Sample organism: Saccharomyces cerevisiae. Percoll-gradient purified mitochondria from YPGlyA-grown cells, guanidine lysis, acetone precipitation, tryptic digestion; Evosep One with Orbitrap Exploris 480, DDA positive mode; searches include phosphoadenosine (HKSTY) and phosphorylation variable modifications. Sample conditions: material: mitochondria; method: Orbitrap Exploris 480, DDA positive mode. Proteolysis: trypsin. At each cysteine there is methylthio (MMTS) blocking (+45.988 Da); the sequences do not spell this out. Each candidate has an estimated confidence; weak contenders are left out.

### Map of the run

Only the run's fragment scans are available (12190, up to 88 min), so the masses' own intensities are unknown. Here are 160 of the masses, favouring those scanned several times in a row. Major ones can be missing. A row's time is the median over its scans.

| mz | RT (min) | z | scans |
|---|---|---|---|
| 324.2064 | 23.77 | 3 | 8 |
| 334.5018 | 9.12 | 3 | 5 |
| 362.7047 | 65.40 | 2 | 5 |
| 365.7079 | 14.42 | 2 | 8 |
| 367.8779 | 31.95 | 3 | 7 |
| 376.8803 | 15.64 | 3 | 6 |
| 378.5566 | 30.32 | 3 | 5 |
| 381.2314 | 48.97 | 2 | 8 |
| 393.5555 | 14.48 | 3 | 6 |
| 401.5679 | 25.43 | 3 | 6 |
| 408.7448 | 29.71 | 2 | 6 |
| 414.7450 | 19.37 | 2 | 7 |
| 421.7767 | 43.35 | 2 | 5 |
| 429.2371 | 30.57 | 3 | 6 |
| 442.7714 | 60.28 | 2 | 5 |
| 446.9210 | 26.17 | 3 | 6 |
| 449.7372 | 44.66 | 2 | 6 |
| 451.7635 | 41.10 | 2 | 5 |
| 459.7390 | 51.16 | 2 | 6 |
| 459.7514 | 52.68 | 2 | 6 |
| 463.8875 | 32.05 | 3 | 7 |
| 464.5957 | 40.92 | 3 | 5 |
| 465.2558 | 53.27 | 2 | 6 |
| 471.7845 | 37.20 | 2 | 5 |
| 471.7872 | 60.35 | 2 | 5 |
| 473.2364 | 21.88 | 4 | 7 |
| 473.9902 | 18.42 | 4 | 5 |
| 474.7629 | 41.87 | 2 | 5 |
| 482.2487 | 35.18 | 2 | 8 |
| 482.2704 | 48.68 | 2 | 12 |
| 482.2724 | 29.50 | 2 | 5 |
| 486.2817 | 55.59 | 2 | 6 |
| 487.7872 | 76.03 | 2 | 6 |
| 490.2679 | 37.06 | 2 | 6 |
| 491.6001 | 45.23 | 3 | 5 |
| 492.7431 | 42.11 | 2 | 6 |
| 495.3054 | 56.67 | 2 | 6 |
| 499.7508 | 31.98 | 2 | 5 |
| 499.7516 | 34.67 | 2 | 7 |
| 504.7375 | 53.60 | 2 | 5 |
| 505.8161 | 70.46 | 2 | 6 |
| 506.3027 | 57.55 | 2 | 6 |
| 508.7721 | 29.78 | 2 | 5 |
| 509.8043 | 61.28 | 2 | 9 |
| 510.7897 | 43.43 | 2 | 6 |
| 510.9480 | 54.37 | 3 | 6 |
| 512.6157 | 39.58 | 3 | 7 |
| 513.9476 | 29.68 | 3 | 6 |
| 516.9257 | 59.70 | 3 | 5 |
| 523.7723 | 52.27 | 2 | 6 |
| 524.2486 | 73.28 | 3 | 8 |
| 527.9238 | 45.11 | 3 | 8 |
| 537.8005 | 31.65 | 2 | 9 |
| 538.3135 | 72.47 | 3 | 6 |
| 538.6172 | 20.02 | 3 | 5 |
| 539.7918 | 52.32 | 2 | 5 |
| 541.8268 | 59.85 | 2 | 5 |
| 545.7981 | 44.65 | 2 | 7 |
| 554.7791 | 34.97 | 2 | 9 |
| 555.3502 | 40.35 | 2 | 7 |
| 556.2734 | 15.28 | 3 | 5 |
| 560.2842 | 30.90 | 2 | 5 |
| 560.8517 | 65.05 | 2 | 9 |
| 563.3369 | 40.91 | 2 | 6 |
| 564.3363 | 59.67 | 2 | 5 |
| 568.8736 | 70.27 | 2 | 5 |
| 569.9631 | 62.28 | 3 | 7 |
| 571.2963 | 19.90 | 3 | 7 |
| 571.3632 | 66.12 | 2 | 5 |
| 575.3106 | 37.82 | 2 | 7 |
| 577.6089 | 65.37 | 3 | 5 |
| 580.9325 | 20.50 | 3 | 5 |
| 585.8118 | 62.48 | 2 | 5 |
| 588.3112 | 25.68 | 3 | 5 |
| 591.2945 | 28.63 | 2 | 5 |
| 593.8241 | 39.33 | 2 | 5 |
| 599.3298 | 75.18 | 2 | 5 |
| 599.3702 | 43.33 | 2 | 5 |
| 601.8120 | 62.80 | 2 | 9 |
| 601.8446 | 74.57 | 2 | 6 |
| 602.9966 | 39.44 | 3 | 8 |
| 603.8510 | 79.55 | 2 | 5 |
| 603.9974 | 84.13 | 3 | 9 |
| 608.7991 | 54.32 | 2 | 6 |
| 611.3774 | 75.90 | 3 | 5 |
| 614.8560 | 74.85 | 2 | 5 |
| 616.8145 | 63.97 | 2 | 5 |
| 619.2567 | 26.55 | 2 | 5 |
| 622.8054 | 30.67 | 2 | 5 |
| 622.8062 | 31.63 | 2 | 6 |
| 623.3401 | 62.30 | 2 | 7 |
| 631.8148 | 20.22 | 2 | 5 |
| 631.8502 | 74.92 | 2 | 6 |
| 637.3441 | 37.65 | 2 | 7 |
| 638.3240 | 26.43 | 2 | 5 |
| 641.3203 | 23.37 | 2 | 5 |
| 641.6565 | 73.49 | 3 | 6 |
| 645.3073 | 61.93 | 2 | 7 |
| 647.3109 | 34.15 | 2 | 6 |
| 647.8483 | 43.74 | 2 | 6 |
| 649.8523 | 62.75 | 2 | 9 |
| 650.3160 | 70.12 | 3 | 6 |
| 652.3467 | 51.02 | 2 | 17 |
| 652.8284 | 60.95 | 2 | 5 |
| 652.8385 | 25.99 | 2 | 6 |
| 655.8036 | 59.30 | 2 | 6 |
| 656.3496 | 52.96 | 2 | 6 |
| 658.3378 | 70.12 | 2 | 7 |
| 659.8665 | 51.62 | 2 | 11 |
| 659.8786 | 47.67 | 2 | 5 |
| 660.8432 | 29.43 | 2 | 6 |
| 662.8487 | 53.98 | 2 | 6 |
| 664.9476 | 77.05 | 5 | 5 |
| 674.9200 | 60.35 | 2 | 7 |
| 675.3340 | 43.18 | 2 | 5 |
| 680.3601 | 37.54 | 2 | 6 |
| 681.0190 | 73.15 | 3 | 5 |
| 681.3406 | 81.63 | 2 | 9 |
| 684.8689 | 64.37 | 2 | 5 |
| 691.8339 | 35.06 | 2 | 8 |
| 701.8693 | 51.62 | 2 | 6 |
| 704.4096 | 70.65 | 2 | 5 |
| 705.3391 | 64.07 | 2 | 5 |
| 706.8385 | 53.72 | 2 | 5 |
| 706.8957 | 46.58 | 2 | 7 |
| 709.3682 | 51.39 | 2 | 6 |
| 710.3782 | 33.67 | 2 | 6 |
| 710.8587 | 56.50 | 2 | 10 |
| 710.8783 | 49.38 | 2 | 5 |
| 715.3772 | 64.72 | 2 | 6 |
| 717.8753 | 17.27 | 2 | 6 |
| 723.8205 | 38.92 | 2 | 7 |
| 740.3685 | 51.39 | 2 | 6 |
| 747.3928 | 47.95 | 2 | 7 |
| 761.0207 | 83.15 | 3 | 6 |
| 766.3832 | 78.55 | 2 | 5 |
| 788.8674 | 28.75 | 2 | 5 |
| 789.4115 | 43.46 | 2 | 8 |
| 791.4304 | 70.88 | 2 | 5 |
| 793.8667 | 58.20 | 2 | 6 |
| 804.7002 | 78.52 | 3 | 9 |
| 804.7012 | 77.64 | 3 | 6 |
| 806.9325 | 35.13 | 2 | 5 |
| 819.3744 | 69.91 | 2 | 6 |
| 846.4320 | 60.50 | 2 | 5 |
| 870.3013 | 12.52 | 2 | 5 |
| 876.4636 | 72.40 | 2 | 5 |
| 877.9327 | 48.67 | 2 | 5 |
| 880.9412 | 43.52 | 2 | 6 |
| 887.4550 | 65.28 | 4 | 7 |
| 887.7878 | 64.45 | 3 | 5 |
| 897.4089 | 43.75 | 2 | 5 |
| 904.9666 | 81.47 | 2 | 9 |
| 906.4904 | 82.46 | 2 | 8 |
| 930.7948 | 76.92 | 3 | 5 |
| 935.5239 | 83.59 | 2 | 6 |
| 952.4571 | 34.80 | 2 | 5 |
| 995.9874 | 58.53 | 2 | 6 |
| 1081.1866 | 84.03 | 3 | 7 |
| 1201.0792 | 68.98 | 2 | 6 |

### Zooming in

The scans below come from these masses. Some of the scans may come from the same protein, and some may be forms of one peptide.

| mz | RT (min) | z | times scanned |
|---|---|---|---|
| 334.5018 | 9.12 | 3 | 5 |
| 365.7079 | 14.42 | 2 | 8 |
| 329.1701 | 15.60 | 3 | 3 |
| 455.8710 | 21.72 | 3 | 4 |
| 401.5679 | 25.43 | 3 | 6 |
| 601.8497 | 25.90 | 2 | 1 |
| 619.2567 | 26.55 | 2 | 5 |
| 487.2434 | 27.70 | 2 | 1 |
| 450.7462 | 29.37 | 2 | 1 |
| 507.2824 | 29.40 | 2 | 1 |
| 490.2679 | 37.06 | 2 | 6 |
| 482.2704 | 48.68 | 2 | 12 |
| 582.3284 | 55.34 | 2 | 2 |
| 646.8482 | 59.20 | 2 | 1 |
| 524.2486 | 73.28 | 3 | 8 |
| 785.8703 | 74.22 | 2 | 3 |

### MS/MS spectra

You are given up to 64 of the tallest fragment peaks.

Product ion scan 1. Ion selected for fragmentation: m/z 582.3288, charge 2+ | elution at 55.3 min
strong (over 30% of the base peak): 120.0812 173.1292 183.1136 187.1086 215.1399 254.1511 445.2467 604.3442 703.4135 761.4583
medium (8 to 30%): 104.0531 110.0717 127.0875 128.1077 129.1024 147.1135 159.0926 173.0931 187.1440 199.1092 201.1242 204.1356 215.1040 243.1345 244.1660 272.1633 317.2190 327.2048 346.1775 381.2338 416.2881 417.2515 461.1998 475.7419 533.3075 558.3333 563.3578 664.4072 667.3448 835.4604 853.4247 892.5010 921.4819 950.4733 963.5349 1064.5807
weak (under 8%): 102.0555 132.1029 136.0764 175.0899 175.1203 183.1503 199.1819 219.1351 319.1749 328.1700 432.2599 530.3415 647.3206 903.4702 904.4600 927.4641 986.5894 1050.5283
Labelled peaks: 147.1135 y1 | 204.1356 y2 | 317.2190 y3 | 416.2881 y4 | 563.3578 y5 | 664.4072 y6 | 761.4583 y7 | 381.2338 y7(2+) | 892.5010 y8 | 963.5349 y9 | 1064.5807 y10 | 201.1242 b2 | 272.1633 b3 | 129.1024 y1-H2O | 187.1086 y2-NH3 | 183.1136 b2-H2O | 254.1511 b3-H2O | 173.1292 a2 | 244.1660 a3 | 173.0931 TA internal | 199.1092 PT internal | 328.1700 PTF-H2O internal | 346.1775 PTF internal | 417.2515 FVLG internal | 445.2467 PTFV internal | 558.3333 PTFVL internal | 104.0531 imm(M) | 120.0812 imm(F)
First choice: VTAMPTFVLGK
Probability correct: 99%

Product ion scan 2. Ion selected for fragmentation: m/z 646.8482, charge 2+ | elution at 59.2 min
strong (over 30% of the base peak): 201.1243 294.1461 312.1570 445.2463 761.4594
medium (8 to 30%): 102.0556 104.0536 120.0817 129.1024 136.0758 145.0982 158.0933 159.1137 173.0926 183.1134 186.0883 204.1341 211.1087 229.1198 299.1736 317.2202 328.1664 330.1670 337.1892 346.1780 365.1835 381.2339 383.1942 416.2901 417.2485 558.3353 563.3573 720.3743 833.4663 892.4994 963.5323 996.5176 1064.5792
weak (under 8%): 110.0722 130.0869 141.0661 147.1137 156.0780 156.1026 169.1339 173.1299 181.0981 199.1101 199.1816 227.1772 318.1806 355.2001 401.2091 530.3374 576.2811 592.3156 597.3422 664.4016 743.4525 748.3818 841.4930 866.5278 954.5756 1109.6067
Relative to scan 1, this peptide measures about 129.04 Da heavier. Recurring here: that scan's y4, y5, y6, y7, y7(2+), y8, y9 and y10. Moved by the same mass: scan 1's b2 to 330.1670 (b3 here), b3 to 401.2091 (b4 here).
Labelled peaks: 147.1137 y1 | 204.1341 y2 | 317.2202 y3 | 416.2901 y4 | 563.3573 y5 | 664.4016 y6 | 761.4594 y7 | 381.2339 y7(2+) | 892.4994 y8 | 963.5323 y9 | 1064.5792 y10 | 229.1198 b2 | 330.1670 b3 | 401.2091 b4 | 129.1024 y1-H2O | 130.0869 y1-NH3 | 743.4525 y7-H2O | 211.1087 b2-H2O | 312.1570 b3-H2O | 383.1942 b4-H2O | 102.0556 a1 | 201.1243 a2 | 145.0982 TA-CO internal | 173.0926 TA internal | 181.0981 PT-H2O internal | 199.1101 PT internal | 328.1664 PTF-H2O internal | 346.1780 PTF internal | 417.2485 FVLG internal | 445.2463 PTFV internal | 558.3353 PTFVL internal | 104.0536 imm(M) | 120.0817 imm(F)
First choice: EVTAMPTFVLGK
Probability correct: 99%

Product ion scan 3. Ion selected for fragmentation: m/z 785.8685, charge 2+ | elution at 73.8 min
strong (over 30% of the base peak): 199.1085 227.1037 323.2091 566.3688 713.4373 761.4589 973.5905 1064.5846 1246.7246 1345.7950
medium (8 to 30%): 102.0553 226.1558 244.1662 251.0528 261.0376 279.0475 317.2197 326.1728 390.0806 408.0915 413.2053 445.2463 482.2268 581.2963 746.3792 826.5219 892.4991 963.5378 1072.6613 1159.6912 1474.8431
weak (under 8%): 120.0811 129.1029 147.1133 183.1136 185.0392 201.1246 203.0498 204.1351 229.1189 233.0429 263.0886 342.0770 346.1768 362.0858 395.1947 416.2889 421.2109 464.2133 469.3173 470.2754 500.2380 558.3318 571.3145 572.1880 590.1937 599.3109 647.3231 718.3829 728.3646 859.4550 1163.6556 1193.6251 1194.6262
Compared with scan 2, this peptide measures about 278.04 Da heavier. Shared peaks include that scan's y1, y2, y3, y4, y7, y8, y9 and y10.
Labelled peaks: 147.1133 y1 | 204.1351 y2 | 317.2197 y3 | 416.2889 y4 | 761.4589 y7 | 892.4991 y8 | 963.5378 y9 | 1064.5846 y10 | 1163.6556 y11 | 279.0475 b2 | 408.0915 b3 | 129.1029 y1-H2O | 261.0376 b2-H2O | 390.0806 b3-H2O | 590.1937 b5-H2O | 102.0553 a1 | 251.0528 a2 | 346.1768 PTF internal | 445.2463 PTFV internal | 558.3318 PTFVL internal | 120.0811 imm(F)
First choice: ECEVTAMPTFVLGK
Probability correct: 99%

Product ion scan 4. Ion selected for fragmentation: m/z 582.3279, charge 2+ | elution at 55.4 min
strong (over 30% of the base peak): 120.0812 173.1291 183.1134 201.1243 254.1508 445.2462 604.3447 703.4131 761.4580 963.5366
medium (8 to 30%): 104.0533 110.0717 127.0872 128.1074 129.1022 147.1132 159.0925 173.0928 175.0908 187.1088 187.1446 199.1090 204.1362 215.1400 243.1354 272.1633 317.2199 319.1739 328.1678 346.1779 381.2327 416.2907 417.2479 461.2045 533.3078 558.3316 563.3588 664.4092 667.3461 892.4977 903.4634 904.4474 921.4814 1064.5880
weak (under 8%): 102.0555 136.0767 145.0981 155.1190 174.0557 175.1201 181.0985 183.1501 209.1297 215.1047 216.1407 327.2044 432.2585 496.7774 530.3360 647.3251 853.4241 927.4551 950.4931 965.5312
Same precursor as scan 1 and at about the same time. The peaks in common include that scan's y4, y5, y6, y7, y7(2+), y8, y9 and y10.
Labelled peaks: 147.1132 y1 | 204.1362 y2 | 317.2199 y3 | 416.2907 y4 | 563.3588 y5 | 664.4092 y6 | 761.4580 y7 | 381.2327 y7(2+) | 892.4977 y8 | 963.5366 y9 | 1064.5880 y10 | 201.1243 b2 | 272.1633 b3 | 129.1022 y1-H2O | 187.1088 y2-NH3 | 183.1134 b2-H2O | 254.1508 b3-H2O | 173.1291 a2 | 145.0981 TA-CO internal | 173.0928 TA internal | 181.0985 PT-H2O internal | 199.1090 PT internal | 328.1678 PTF-H2O internal | 346.1779 PTF internal | 445.2462 PTFV internal | 558.3316 PTFVL internal | 104.0533 imm(M) | 120.0812 imm(F)
First choice: VTAMPTFVLGK
Probability correct: 99%

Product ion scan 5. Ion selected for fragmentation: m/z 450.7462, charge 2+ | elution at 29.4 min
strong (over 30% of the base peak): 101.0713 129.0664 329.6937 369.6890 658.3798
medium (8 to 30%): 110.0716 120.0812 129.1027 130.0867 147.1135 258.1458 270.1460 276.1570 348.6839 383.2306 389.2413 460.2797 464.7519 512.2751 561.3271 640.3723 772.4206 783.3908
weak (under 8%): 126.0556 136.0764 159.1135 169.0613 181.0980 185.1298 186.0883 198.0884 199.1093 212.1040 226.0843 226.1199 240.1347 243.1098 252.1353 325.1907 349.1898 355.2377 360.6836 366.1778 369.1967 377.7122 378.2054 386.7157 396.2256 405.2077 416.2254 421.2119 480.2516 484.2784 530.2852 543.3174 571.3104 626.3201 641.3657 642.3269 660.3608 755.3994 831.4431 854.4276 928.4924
Labelled peaks: 147.1135 y1 | 276.1570 y2 | 389.2413 y3 | 460.2797 y4 | 561.3271 y5 | 658.3798 y6 | 329.6937 y6(2+) | 772.4206 y7 | 386.7157 y7(2+) | 129.0664 b2 | 243.1098 b3 | 129.1027 y1-H2O | 130.0867 y1-NH3 | 258.1458 y2-H2O | 543.3174 y5-H2O | 640.3723 y6-H2O | 755.3994 y7-NH3 | 377.7122 y7-H2O(2+) | 378.2054 y7-NH3(2+) | 226.0843 b3-NH3 | 101.0713 a2 | 181.0980 PT-H2O internal | 185.1298 AL internal | 186.0883 AN internal | 199.1093 PT internal | 212.1040 NP internal | 252.1353 PTA-H2O internal | 270.1460 PTA internal | 383.2306 PTAL internal | 512.2751 PTALE internal
First choice: GANPTALEK
Probability correct: 90%

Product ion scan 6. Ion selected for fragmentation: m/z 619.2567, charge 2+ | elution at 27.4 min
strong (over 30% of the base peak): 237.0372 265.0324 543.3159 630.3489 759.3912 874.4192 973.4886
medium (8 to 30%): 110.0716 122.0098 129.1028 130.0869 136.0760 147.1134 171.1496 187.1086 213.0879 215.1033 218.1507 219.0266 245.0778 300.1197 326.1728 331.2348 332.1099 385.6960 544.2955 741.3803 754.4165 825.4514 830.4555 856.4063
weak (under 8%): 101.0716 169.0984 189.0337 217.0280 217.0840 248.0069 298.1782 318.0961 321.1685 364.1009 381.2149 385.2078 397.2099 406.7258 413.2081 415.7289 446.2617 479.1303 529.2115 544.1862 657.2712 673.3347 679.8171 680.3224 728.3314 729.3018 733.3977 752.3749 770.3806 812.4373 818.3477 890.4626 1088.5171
Labelled peaks: 147.1134 y1 | 218.1507 y2 | 331.2348 y3 | 446.2617 y4 | 543.3159 y5 | 630.3489 y6 | 759.3912 y7 | 874.4192 y8 | 973.4886 y9 | 1088.5171 y10 | 265.0324 b2 | 364.1009 b3 | 479.1303 b4 | 129.1028 y1-H2O | 130.0869 y1-NH3 | 741.3803 y7-H2O | 856.4063 y8-H2O | 122.0098 a1 | 237.0372 a2 | 187.1086 DV-CO internal | 213.0879 PD internal | 215.1033 DV internal | 217.0840 ES internal | 245.0778 DE internal | 300.1197 SPD internal | 326.1728 PDI internal | 332.1099 DES internal | 397.2099 PDIA internal | 413.2081 SPDI internal
First choice: CDVDESPDIAK
Probability correct: 99%

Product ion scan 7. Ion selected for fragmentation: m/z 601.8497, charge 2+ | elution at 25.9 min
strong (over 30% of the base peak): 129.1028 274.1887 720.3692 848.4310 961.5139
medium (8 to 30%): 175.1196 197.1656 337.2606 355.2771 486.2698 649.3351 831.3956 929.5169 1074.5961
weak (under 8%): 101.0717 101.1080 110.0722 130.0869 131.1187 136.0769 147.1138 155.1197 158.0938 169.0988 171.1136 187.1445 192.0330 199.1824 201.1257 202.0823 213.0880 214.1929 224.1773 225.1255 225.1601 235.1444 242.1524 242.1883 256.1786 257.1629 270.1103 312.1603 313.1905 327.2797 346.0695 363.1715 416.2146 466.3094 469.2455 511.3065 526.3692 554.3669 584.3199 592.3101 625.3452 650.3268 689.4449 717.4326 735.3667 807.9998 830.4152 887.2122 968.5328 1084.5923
Labelled peaks: 175.1196 y1 | 274.1887 y2 | 486.2698 y4 | 649.3351 y5 | 720.3692 y6 | 848.4310 y7 | 961.5139 y8 | 1074.5961 y9 | 242.1883 b2 | 355.2771 b3 | 554.3669 b5 | 717.4326 b6 | 929.5169 b8 | 158.0938 y1-NH3 | 256.1786 y2-H2O | 257.1629 y2-NH3 | 469.2455 y4-NH3 | 830.4152 y7-H2O | 831.3956 y7-NH3 | 224.1773 b2-H2O | 225.1601 b2-NH3 | 337.2606 b3-H2O | 466.3094 b4-NH3 | 101.1080 a1 | 214.1929 a2 | 327.2797 a3 | 213.0880 PD internal | 242.1524 IQ internal | 313.1905 IQA internal | 101.0717 imm(Q) | 136.0769 imm(Y)
First choice: KLIQAYPDVR
Probability correct: 99%

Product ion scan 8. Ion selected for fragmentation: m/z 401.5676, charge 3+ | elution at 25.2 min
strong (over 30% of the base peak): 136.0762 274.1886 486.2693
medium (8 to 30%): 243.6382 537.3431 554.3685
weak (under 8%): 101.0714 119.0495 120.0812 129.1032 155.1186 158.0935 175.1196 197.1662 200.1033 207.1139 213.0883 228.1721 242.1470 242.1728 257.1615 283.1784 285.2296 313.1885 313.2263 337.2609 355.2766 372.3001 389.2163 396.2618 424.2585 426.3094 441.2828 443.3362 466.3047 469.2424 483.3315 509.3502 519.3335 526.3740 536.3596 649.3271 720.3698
The same neutral mass as scan 7, at another charge. Shared peaks include that scan's b5, y1, y2, y4, y5 and y6.
Labelled peaks: 175.1196 y1 | 274.1886 y2 | 389.2163 y3 | 486.2693 y4 | 243.6382 y4(2+) | 649.3271 y5 | 720.3698 y6 | 483.3315 b4 | 554.3685 b5 | 158.0935 y1-NH3 | 257.1615 y2-NH3 | 469.2424 y4-NH3 | 337.2609 b3-H2O | 466.3047 b4-NH3 | 536.3596 b5-H2O | 537.3431 b5-NH3 | 526.3740 a5 | 200.1033 QA internal | 213.0883 PD internal | 313.1885 IQA internal | 101.0714 imm(Q) | 136.0762 imm(Y)
First choice: KLIQAYPDVR
Probability correct: 99%

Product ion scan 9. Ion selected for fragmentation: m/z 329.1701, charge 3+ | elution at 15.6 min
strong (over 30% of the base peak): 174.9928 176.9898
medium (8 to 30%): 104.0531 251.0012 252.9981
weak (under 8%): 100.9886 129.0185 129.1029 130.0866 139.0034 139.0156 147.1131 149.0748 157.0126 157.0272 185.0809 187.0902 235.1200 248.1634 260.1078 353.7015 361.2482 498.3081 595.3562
Labelled peaks: 147.1131 y1 | 248.1634 y2 | 361.2482 y3 | 498.3081 y4 | 595.3562 y5 | 129.1029 y1-H2O | 130.0866 y1-NH3 | 353.7015 y6-NH3(2+) | 104.0531 imm(M)
First choice: MMQPHLTK
Probability correct: 90%

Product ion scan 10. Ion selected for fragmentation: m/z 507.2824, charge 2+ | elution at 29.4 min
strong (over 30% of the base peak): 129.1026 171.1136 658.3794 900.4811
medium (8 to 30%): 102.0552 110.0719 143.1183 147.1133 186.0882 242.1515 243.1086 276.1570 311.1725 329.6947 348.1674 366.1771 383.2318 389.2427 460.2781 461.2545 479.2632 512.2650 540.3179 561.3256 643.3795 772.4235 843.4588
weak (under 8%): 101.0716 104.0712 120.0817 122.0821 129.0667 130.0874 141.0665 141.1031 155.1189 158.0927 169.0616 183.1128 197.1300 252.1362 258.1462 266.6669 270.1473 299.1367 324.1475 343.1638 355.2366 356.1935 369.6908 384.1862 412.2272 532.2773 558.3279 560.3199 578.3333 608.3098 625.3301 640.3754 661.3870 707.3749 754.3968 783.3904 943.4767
Against scan 5, this peptide measures about 113.07 Da heavier. Recurring here: that scan's y1, y2, y3, y4, y5, y6, y6(2+) and y7.
Labelled peaks: 147.1133 y1 | 276.1570 y2 | 389.2427 y3 | 460.2781 y4 | 561.3256 y5 | 658.3794 y6 | 329.6947 y6(2+) | 772.4235 y7 | 843.4588 y8 | 900.4811 y9 | 171.1136 b2 | 242.1515 b3 | 356.1935 b4 | 625.3301 b7 | 129.1026 y1-H2O | 130.0874 y1-NH3 | 258.1462 y2-H2O | 608.3098 b7-NH3 | 143.1183 a2 | 101.0716 GA-CO internal | 129.0667 GA internal | 158.0927 AN-CO internal | 186.0882 AN internal | 243.1086 GAN internal | 252.1362 PTA-H2O internal | 270.1473 PTA internal | 383.2318 PTAL internal | 384.1862 ANPT internal | 102.0552 imm(E)
First choice: IGANPTALEK
Probability correct: 99%

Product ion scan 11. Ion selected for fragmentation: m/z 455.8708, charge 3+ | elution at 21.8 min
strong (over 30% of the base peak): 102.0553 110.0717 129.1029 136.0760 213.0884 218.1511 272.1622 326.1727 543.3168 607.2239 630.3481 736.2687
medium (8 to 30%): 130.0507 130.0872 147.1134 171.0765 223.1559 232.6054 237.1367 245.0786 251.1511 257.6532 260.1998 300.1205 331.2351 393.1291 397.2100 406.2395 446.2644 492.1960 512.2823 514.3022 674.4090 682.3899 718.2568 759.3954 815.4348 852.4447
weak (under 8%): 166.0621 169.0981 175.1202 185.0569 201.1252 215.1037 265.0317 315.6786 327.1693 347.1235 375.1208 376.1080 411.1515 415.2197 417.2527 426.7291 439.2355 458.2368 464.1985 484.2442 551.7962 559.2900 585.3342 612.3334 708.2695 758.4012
Relative to scan 6, the neutral mass is about 128.09 Da heavier. Shared peaks include that scan's y1, y2, y3, y4, y5, y6 and y7. Shifted by that mass: that scan's b2 to 393.1291 (b3 here), b3 to 492.1960 (b4 here), b4 to 607.2239 (b5 here).
Labelled peaks: 147.1134 y1 | 218.1511 y2 | 331.2351 y3 | 446.2644 y4 | 543.3168 y5 | 272.1622 y5(2+) | 630.3481 y6 | 315.6786 y6(2+) | 759.3954 y7 | 393.1291 b3 | 492.1960 b4 | 607.2239 b5 | 736.2687 b6 | 129.1029 y1-H2O | 130.0872 y1-NH3 | 201.1252 y2-NH3 | 612.3334 y6-H2O | 375.1208 b3-H2O | 718.2568 b6-H2O | 708.2695 a6 | 213.0884 PD internal | 215.1037 DV internal | 245.0786 DE internal | 265.0317 CD internal | 300.1205 SPD internal | 326.1727 PDI internal | 397.2100 PDIA internal | 102.0553 imm(E)
First choice: KCDVDESPDIAK
Probability correct: 99%

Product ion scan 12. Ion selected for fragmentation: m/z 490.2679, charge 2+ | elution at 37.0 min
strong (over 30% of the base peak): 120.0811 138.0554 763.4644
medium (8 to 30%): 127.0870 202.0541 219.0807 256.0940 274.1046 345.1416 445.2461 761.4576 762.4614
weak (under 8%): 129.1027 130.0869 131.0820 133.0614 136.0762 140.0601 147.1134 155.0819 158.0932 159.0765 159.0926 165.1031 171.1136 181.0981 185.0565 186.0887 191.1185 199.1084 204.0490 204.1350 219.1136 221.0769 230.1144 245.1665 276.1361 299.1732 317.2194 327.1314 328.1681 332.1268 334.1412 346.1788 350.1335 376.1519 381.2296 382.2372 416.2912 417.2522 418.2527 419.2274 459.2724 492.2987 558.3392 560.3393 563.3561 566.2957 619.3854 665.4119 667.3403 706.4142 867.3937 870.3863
Compared with scan 4, this peptide measures about 184.12 Da lighter. Recurring here: that scan's y1, y2, y3, y4, y5, y7 and y7(2+).
Labelled peaks: 147.1134 y1 | 204.1350 y2 | 317.2194 y3 | 416.2912 y4 | 563.3561 y5 | 761.4576 y7 | 381.2296 y7(2+) | 219.0807 b2 | 129.1027 y1-H2O | 130.0869 y1-NH3 | 155.0819 b2-CH4SO | 120.0811 imm(F)
First choice: AM[+15.9949]PTFVLGK
Probability correct: 90%

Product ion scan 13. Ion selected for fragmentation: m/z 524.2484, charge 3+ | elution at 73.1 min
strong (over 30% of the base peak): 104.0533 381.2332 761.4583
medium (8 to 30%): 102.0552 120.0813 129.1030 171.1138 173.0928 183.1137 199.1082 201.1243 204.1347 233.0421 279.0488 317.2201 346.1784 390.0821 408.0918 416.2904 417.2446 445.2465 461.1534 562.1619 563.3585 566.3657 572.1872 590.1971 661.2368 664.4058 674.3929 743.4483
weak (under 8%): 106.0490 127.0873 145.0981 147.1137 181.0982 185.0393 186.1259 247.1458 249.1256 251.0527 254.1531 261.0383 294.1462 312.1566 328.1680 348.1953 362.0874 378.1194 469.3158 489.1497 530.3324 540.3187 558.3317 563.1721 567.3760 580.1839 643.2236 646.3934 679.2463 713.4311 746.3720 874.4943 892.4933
Same neutral mass as scan 3, at another charge. The peaks in common include that scan's b2, b3, y1, y2, y3, y4, y7 and y8.
Labelled peaks: 147.1137 y1 | 204.1347 y2 | 317.2201 y3 | 416.2904 y4 | 563.3585 y5 | 664.4058 y6 | 761.4583 y7 | 381.2332 y7(2+) | 892.4933 y8 | 279.0488 b2 | 408.0918 b3 | 679.2463 b6 | 129.1030 y1-H2O | 186.1259 y2-H2O | 646.3934 y6-H2O | 743.4483 y7-H2O | 874.4943 y8-H2O | 261.0383 b2-H2O | 390.0821 b3-H2O | 489.1497 b4-H2O | 590.1971 b5-H2O | 661.2368 b6-H2O | 102.0552 a1 | 251.0527 a2 | 145.0981 TA-CO internal | 171.1138 LG internal | 173.0928 TA internal | 181.0982 PT-H2O internal | 183.1137 VT-H2O internal | 199.1082 PT internal | 201.1243 VT internal | 247.1458 FV internal | 249.1256 TF internal | 328.1680 PTF-H2O internal | 346.1784 PTF internal | 348.1953 TFV internal | 378.1194 CEV internal | 445.2465 PTFV internal | 558.3317 PTFVL internal | 104.0533 imm(M) | 120.0813 imm(F)
First choice: ECEVTAMPTFVLGK
Probability correct: 99%

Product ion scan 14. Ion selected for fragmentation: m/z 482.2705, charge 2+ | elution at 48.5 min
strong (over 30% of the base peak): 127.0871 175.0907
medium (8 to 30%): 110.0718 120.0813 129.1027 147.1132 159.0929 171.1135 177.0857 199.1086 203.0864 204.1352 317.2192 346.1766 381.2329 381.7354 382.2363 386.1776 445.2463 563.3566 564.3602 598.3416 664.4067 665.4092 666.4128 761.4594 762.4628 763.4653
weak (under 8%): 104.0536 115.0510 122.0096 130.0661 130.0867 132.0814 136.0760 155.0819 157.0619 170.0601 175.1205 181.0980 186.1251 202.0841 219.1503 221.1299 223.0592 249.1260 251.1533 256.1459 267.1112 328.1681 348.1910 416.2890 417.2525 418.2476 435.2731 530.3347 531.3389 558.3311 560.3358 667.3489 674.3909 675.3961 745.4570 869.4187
Relative to scan 12, the neutral mass is about 15.99 Da lighter. Recurring here: that scan's y1, y2, y3, y4, y5, y7 and y7(2+). Shifted by that mass: scan 12's b2 to 203.0864.
Labelled peaks: 147.1132 y1 | 204.1352 y2 | 317.2192 y3 | 416.2890 y4 | 563.3566 y5 | 664.4067 y6 | 761.4594 y7 | 381.2329 y7(2+) | 203.0864 b2 | 129.1027 y1-H2O | 130.0867 y1-NH3 | 186.1251 y2-H2O | 175.0907 a2 | 328.1681 PTF-H2O internal | 346.1766 PTF internal | 348.1910 TFV internal | 417.2525 FVLG internal | 445.2463 PTFV internal | 558.3311 PTFVL internal | 104.0536 imm(M) | 120.0813 imm(F)
First choice: AMPTFVLGK
Probability correct: 99%

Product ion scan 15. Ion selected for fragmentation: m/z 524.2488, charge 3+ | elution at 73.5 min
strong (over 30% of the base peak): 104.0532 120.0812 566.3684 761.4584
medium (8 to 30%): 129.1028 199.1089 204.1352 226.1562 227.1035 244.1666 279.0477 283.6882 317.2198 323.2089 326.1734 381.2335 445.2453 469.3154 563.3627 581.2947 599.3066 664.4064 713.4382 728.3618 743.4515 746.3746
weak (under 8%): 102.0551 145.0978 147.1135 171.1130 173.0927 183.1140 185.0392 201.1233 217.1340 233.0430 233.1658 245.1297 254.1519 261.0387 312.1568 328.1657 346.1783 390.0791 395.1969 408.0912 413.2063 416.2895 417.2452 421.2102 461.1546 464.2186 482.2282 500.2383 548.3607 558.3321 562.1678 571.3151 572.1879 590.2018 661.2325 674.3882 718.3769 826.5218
Same precursor as scan 13 and at about the same time. The peaks in common include that scan's y1, y2, y3, y4, y5, y6, y7 and y7(2+).
Labelled peaks: 147.1135 y1 | 204.1352 y2 | 317.2198 y3 | 416.2895 y4 | 563.3627 y5 | 664.4064 y6 | 761.4584 y7 | 381.2335 y7(2+) | 279.0477 b2 | 408.0912 b3 | 129.1028 y1-H2O | 743.4515 y7-H2O | 261.0387 b2-H2O | 390.0791 b3-H2O | 590.2018 b5-H2O | 661.2325 b6-H2O | 102.0551 a1 | 145.0978 TA-CO internal | 171.1130 LG internal | 173.0927 TA internal | 183.1140 VT-H2O internal | 199.1089 PT internal | 201.1233 VT internal | 328.1657 PTF-H2O internal | 346.1783 PTF internal | 445.2453 PTFV internal | 558.3321 PTFVL internal | 104.0532 imm(M) | 120.0812 imm(F)
First choice: ECEVTAMPTFVLGK
Probability correct: 99%

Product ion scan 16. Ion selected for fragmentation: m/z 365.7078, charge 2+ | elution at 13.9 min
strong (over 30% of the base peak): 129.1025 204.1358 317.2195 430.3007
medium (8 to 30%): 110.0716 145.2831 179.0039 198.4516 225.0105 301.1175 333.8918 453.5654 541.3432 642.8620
Labelled peaks: 204.1358 y2 | 317.2195 y3 | 430.3007 y4 | 301.1175 b3 | 129.1025 y1-H2O | 541.3432 y5-NH3
First choice: DGQLIGK
Probability correct: 98%

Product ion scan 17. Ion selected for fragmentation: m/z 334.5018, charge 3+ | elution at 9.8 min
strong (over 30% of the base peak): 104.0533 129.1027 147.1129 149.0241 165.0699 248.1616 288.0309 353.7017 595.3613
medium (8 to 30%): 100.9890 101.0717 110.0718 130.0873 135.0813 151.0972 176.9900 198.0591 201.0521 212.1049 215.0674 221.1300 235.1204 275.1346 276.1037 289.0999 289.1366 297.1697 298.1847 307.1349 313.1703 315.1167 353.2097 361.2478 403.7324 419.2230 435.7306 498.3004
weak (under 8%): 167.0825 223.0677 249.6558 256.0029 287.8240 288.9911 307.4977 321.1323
Compared with scan 9, the neutral mass is about 16.00 Da heavier. The peaks in common include scan 9's y1, y2, y3, y4 and y5.
Labelled peaks: 147.1129 y1 | 248.1616 y2 | 361.2478 y3 | 498.3004 y4 | 249.6558 y4(2+) | 595.3613 y5 | 298.1847 y5(2+) | 435.7306 y7(2+) | 321.1323 b5(2+) | 129.1027 y1-H2O | 130.0873 y1-NH3 | 353.2097 y6-H2O(2+) | 353.7017 y6-NH3(2+) | 403.7324 y7-CH4SO(2+) | 313.1703 precursor-CH4SO(3+) | 235.1204 PH internal | 276.1037 M[+15.9949]Q internal | 101.0717 imm(Q) | 104.0533 imm(M) | 110.0718 imm(H)
First choice: MM[+15.9949]QPHLTK
Probability correct: 75%
Other contenders: M[+15.9949]MQPHLTK (confidence 25%)

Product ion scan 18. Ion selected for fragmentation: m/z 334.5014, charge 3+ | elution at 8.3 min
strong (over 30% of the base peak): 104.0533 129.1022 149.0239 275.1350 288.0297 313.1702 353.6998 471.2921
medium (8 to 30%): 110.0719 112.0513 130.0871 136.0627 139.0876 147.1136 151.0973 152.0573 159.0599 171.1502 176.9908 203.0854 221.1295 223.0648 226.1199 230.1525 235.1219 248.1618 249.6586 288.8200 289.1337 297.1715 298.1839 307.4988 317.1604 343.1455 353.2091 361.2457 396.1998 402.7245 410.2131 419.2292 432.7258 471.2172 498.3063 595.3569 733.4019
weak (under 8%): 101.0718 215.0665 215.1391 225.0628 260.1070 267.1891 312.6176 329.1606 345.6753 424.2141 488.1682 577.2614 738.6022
Relative to scan 9, the neutral mass is about 15.99 Da heavier. Shared peaks include that scan's y1, y2, y3, y4 and y5.
Labelled peaks: 147.1136 y1 | 248.1618 y2 | 361.2457 y3 | 498.3063 y4 | 249.6586 y4(2+) | 595.3569 y5 | 298.1839 y5(2+) | 129.1022 y1-H2O | 130.0871 y1-NH3 | 230.1525 y2-H2O | 353.2091 y6-H2O(2+) | 353.6998 y6-NH3(2+) | 343.1455 b3-CH4SO | 577.2614 b5-CH4SO | 312.6176 b5-NH3(2+) | 313.1702 precursor-CH4SO(3+) | 101.0718 imm(Q) | 104.0533 imm(M) | 110.0719 imm(H)
First choice: M[+15.9949]MQPHLTK
Probability correct: 70%
Other contenders: MM[+15.9949]QPHLTK (confidence 30%)

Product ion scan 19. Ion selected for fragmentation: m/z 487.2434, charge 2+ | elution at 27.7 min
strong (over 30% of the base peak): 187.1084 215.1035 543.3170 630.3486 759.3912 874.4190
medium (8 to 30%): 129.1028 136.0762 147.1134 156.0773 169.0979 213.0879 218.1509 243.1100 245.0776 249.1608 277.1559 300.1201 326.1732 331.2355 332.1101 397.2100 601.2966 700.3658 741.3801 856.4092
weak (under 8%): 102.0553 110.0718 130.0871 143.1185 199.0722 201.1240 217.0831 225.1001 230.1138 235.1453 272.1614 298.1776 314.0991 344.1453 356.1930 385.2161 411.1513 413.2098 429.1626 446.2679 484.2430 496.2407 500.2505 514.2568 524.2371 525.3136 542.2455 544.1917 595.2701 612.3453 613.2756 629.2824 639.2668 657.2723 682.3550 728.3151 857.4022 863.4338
Compared with scan 6, this peptide measures about 264.03 Da lighter. The peaks in common include that scan's y1, y2, y3, y4, y5, y6, y7 and y8. Moved by the same mass: scan 6's b4 to 215.1035 (b2 here).
Labelled peaks: 147.1134 y1 | 218.1509 y2 | 331.2355 y3 | 446.2679 y4 | 543.3170 y5 | 272.1614 y5(2+) | 630.3486 y6 | 759.3912 y7 | 874.4190 y8 | 215.1035 b2 | 344.1453 b3 | 129.1028 y1-H2O | 130.0871 y1-NH3 | 201.1240 y2-NH3 | 741.3801 y7-H2O | 856.4092 y8-H2O | 187.1084 a2 | 199.0722 ES-H2O internal | 213.0879 PD internal | 217.0831 ES internal | 245.0776 DE internal | 300.1201 SPD internal | 314.0991 DES-H2O internal | 326.1732 PDI internal | 332.1101 DES internal | 397.2100 PDIA internal | 429.1626 DESP internal | 102.0553 imm(E)
First choice: VDESPDIAK
Probability correct: 99%

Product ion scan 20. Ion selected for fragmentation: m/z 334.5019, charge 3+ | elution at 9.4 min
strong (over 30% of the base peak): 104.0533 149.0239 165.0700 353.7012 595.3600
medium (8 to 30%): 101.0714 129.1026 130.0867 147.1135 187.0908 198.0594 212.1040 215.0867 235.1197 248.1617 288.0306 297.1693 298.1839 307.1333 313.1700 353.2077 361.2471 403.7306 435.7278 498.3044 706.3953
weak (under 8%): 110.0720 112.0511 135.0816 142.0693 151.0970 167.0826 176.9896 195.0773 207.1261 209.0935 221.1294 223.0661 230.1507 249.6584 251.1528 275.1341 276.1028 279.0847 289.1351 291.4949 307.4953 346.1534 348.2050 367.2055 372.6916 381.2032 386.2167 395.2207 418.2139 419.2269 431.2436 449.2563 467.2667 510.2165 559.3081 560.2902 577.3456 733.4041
Against scan 9, the neutral mass is about 16.00 Da heavier. Recurring here: scan 9's y1, y2, y3, y4 and y5.
Labelled peaks: 147.1135 y1 | 248.1617 y2 | 361.2471 y3 | 498.3044 y4 | 249.6584 y4(2+) | 595.3600 y5 | 298.1839 y5(2+) | 435.7278 y7(2+) | 279.0847 b2 | 129.1026 y1-H2O | 130.0867 y1-NH3 | 230.1507 y2-H2O | 577.3456 y5-H2O | 706.3953 y6-NH3 | 353.2077 y6-H2O(2+) | 353.7012 y6-NH3(2+) | 403.7306 y7-CH4SO(2+) | 215.0867 b2-CH4SO | 313.1700 precursor-CH4SO(3+) | 207.1261 PH-CO internal | 235.1197 PH internal | 251.1528 HL internal | 276.1028 M[+15.9949]Q internal | 348.2050 PHL internal | 449.2563 PHLT internal | 510.2165 M[+15.9949]QPH internal | 101.0714 imm(Q) | 104.0533 imm(M) | 110.0720 imm(H)
First choice: MM[+15.9949]QPHLTK
Probability correct: 75%
Other contenders: M[+15.9949]MQPHLTK (confidence 25%)

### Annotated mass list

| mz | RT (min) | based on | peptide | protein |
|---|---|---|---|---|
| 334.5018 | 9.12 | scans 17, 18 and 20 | MM[+15.9949]QPHLTK (site uncertain) | TRX3 |
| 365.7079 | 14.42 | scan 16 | DGQLIGK | TRX3 (or a close relative) |
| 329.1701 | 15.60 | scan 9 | MMQPHLTK | TRX3 |
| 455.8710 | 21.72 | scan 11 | KCDVDESPDIAK | TRX3 |
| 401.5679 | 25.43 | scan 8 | KLIQAYPDVR | TRX3 |
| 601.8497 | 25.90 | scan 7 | KLIQAYPDVR | TRX3 |
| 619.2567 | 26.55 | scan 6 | CDVDESPDIAK | TRX3 |
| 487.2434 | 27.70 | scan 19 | VDESPDIAK | TRX3 |
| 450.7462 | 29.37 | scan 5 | GANPTALEK | TRX3 |
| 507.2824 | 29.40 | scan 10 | IGANPTALEK | TRX3 |
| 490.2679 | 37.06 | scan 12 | AM[+15.9949]PTFVLGK | TRX3 |
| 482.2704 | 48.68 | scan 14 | AMPTFVLGK | TRX3 |
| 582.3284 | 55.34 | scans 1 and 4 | VTAMPTFVLGK | TRX3 |
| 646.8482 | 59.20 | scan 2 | EVTAMPTFVLGK | TRX3 |
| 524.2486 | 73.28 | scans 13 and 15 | ECEVTAMPTFVLGK | TRX3 |
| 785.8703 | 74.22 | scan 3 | ECEVTAMPTFVLGK | TRX3 |

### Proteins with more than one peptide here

- Scans 1, 2, 3, 4, 5, 6, 7, 8, 9, 10, 11, 12, 13, 14, 15, 16, 17, 18, 19 and 20: 12 peptides of Thioredoxin-3, mitochondrial (TRX3, P25372). These scans cover residues 60-76, 79-111 and 113-122 of its 127 residues. 1 of the peptides could also come from a close relative.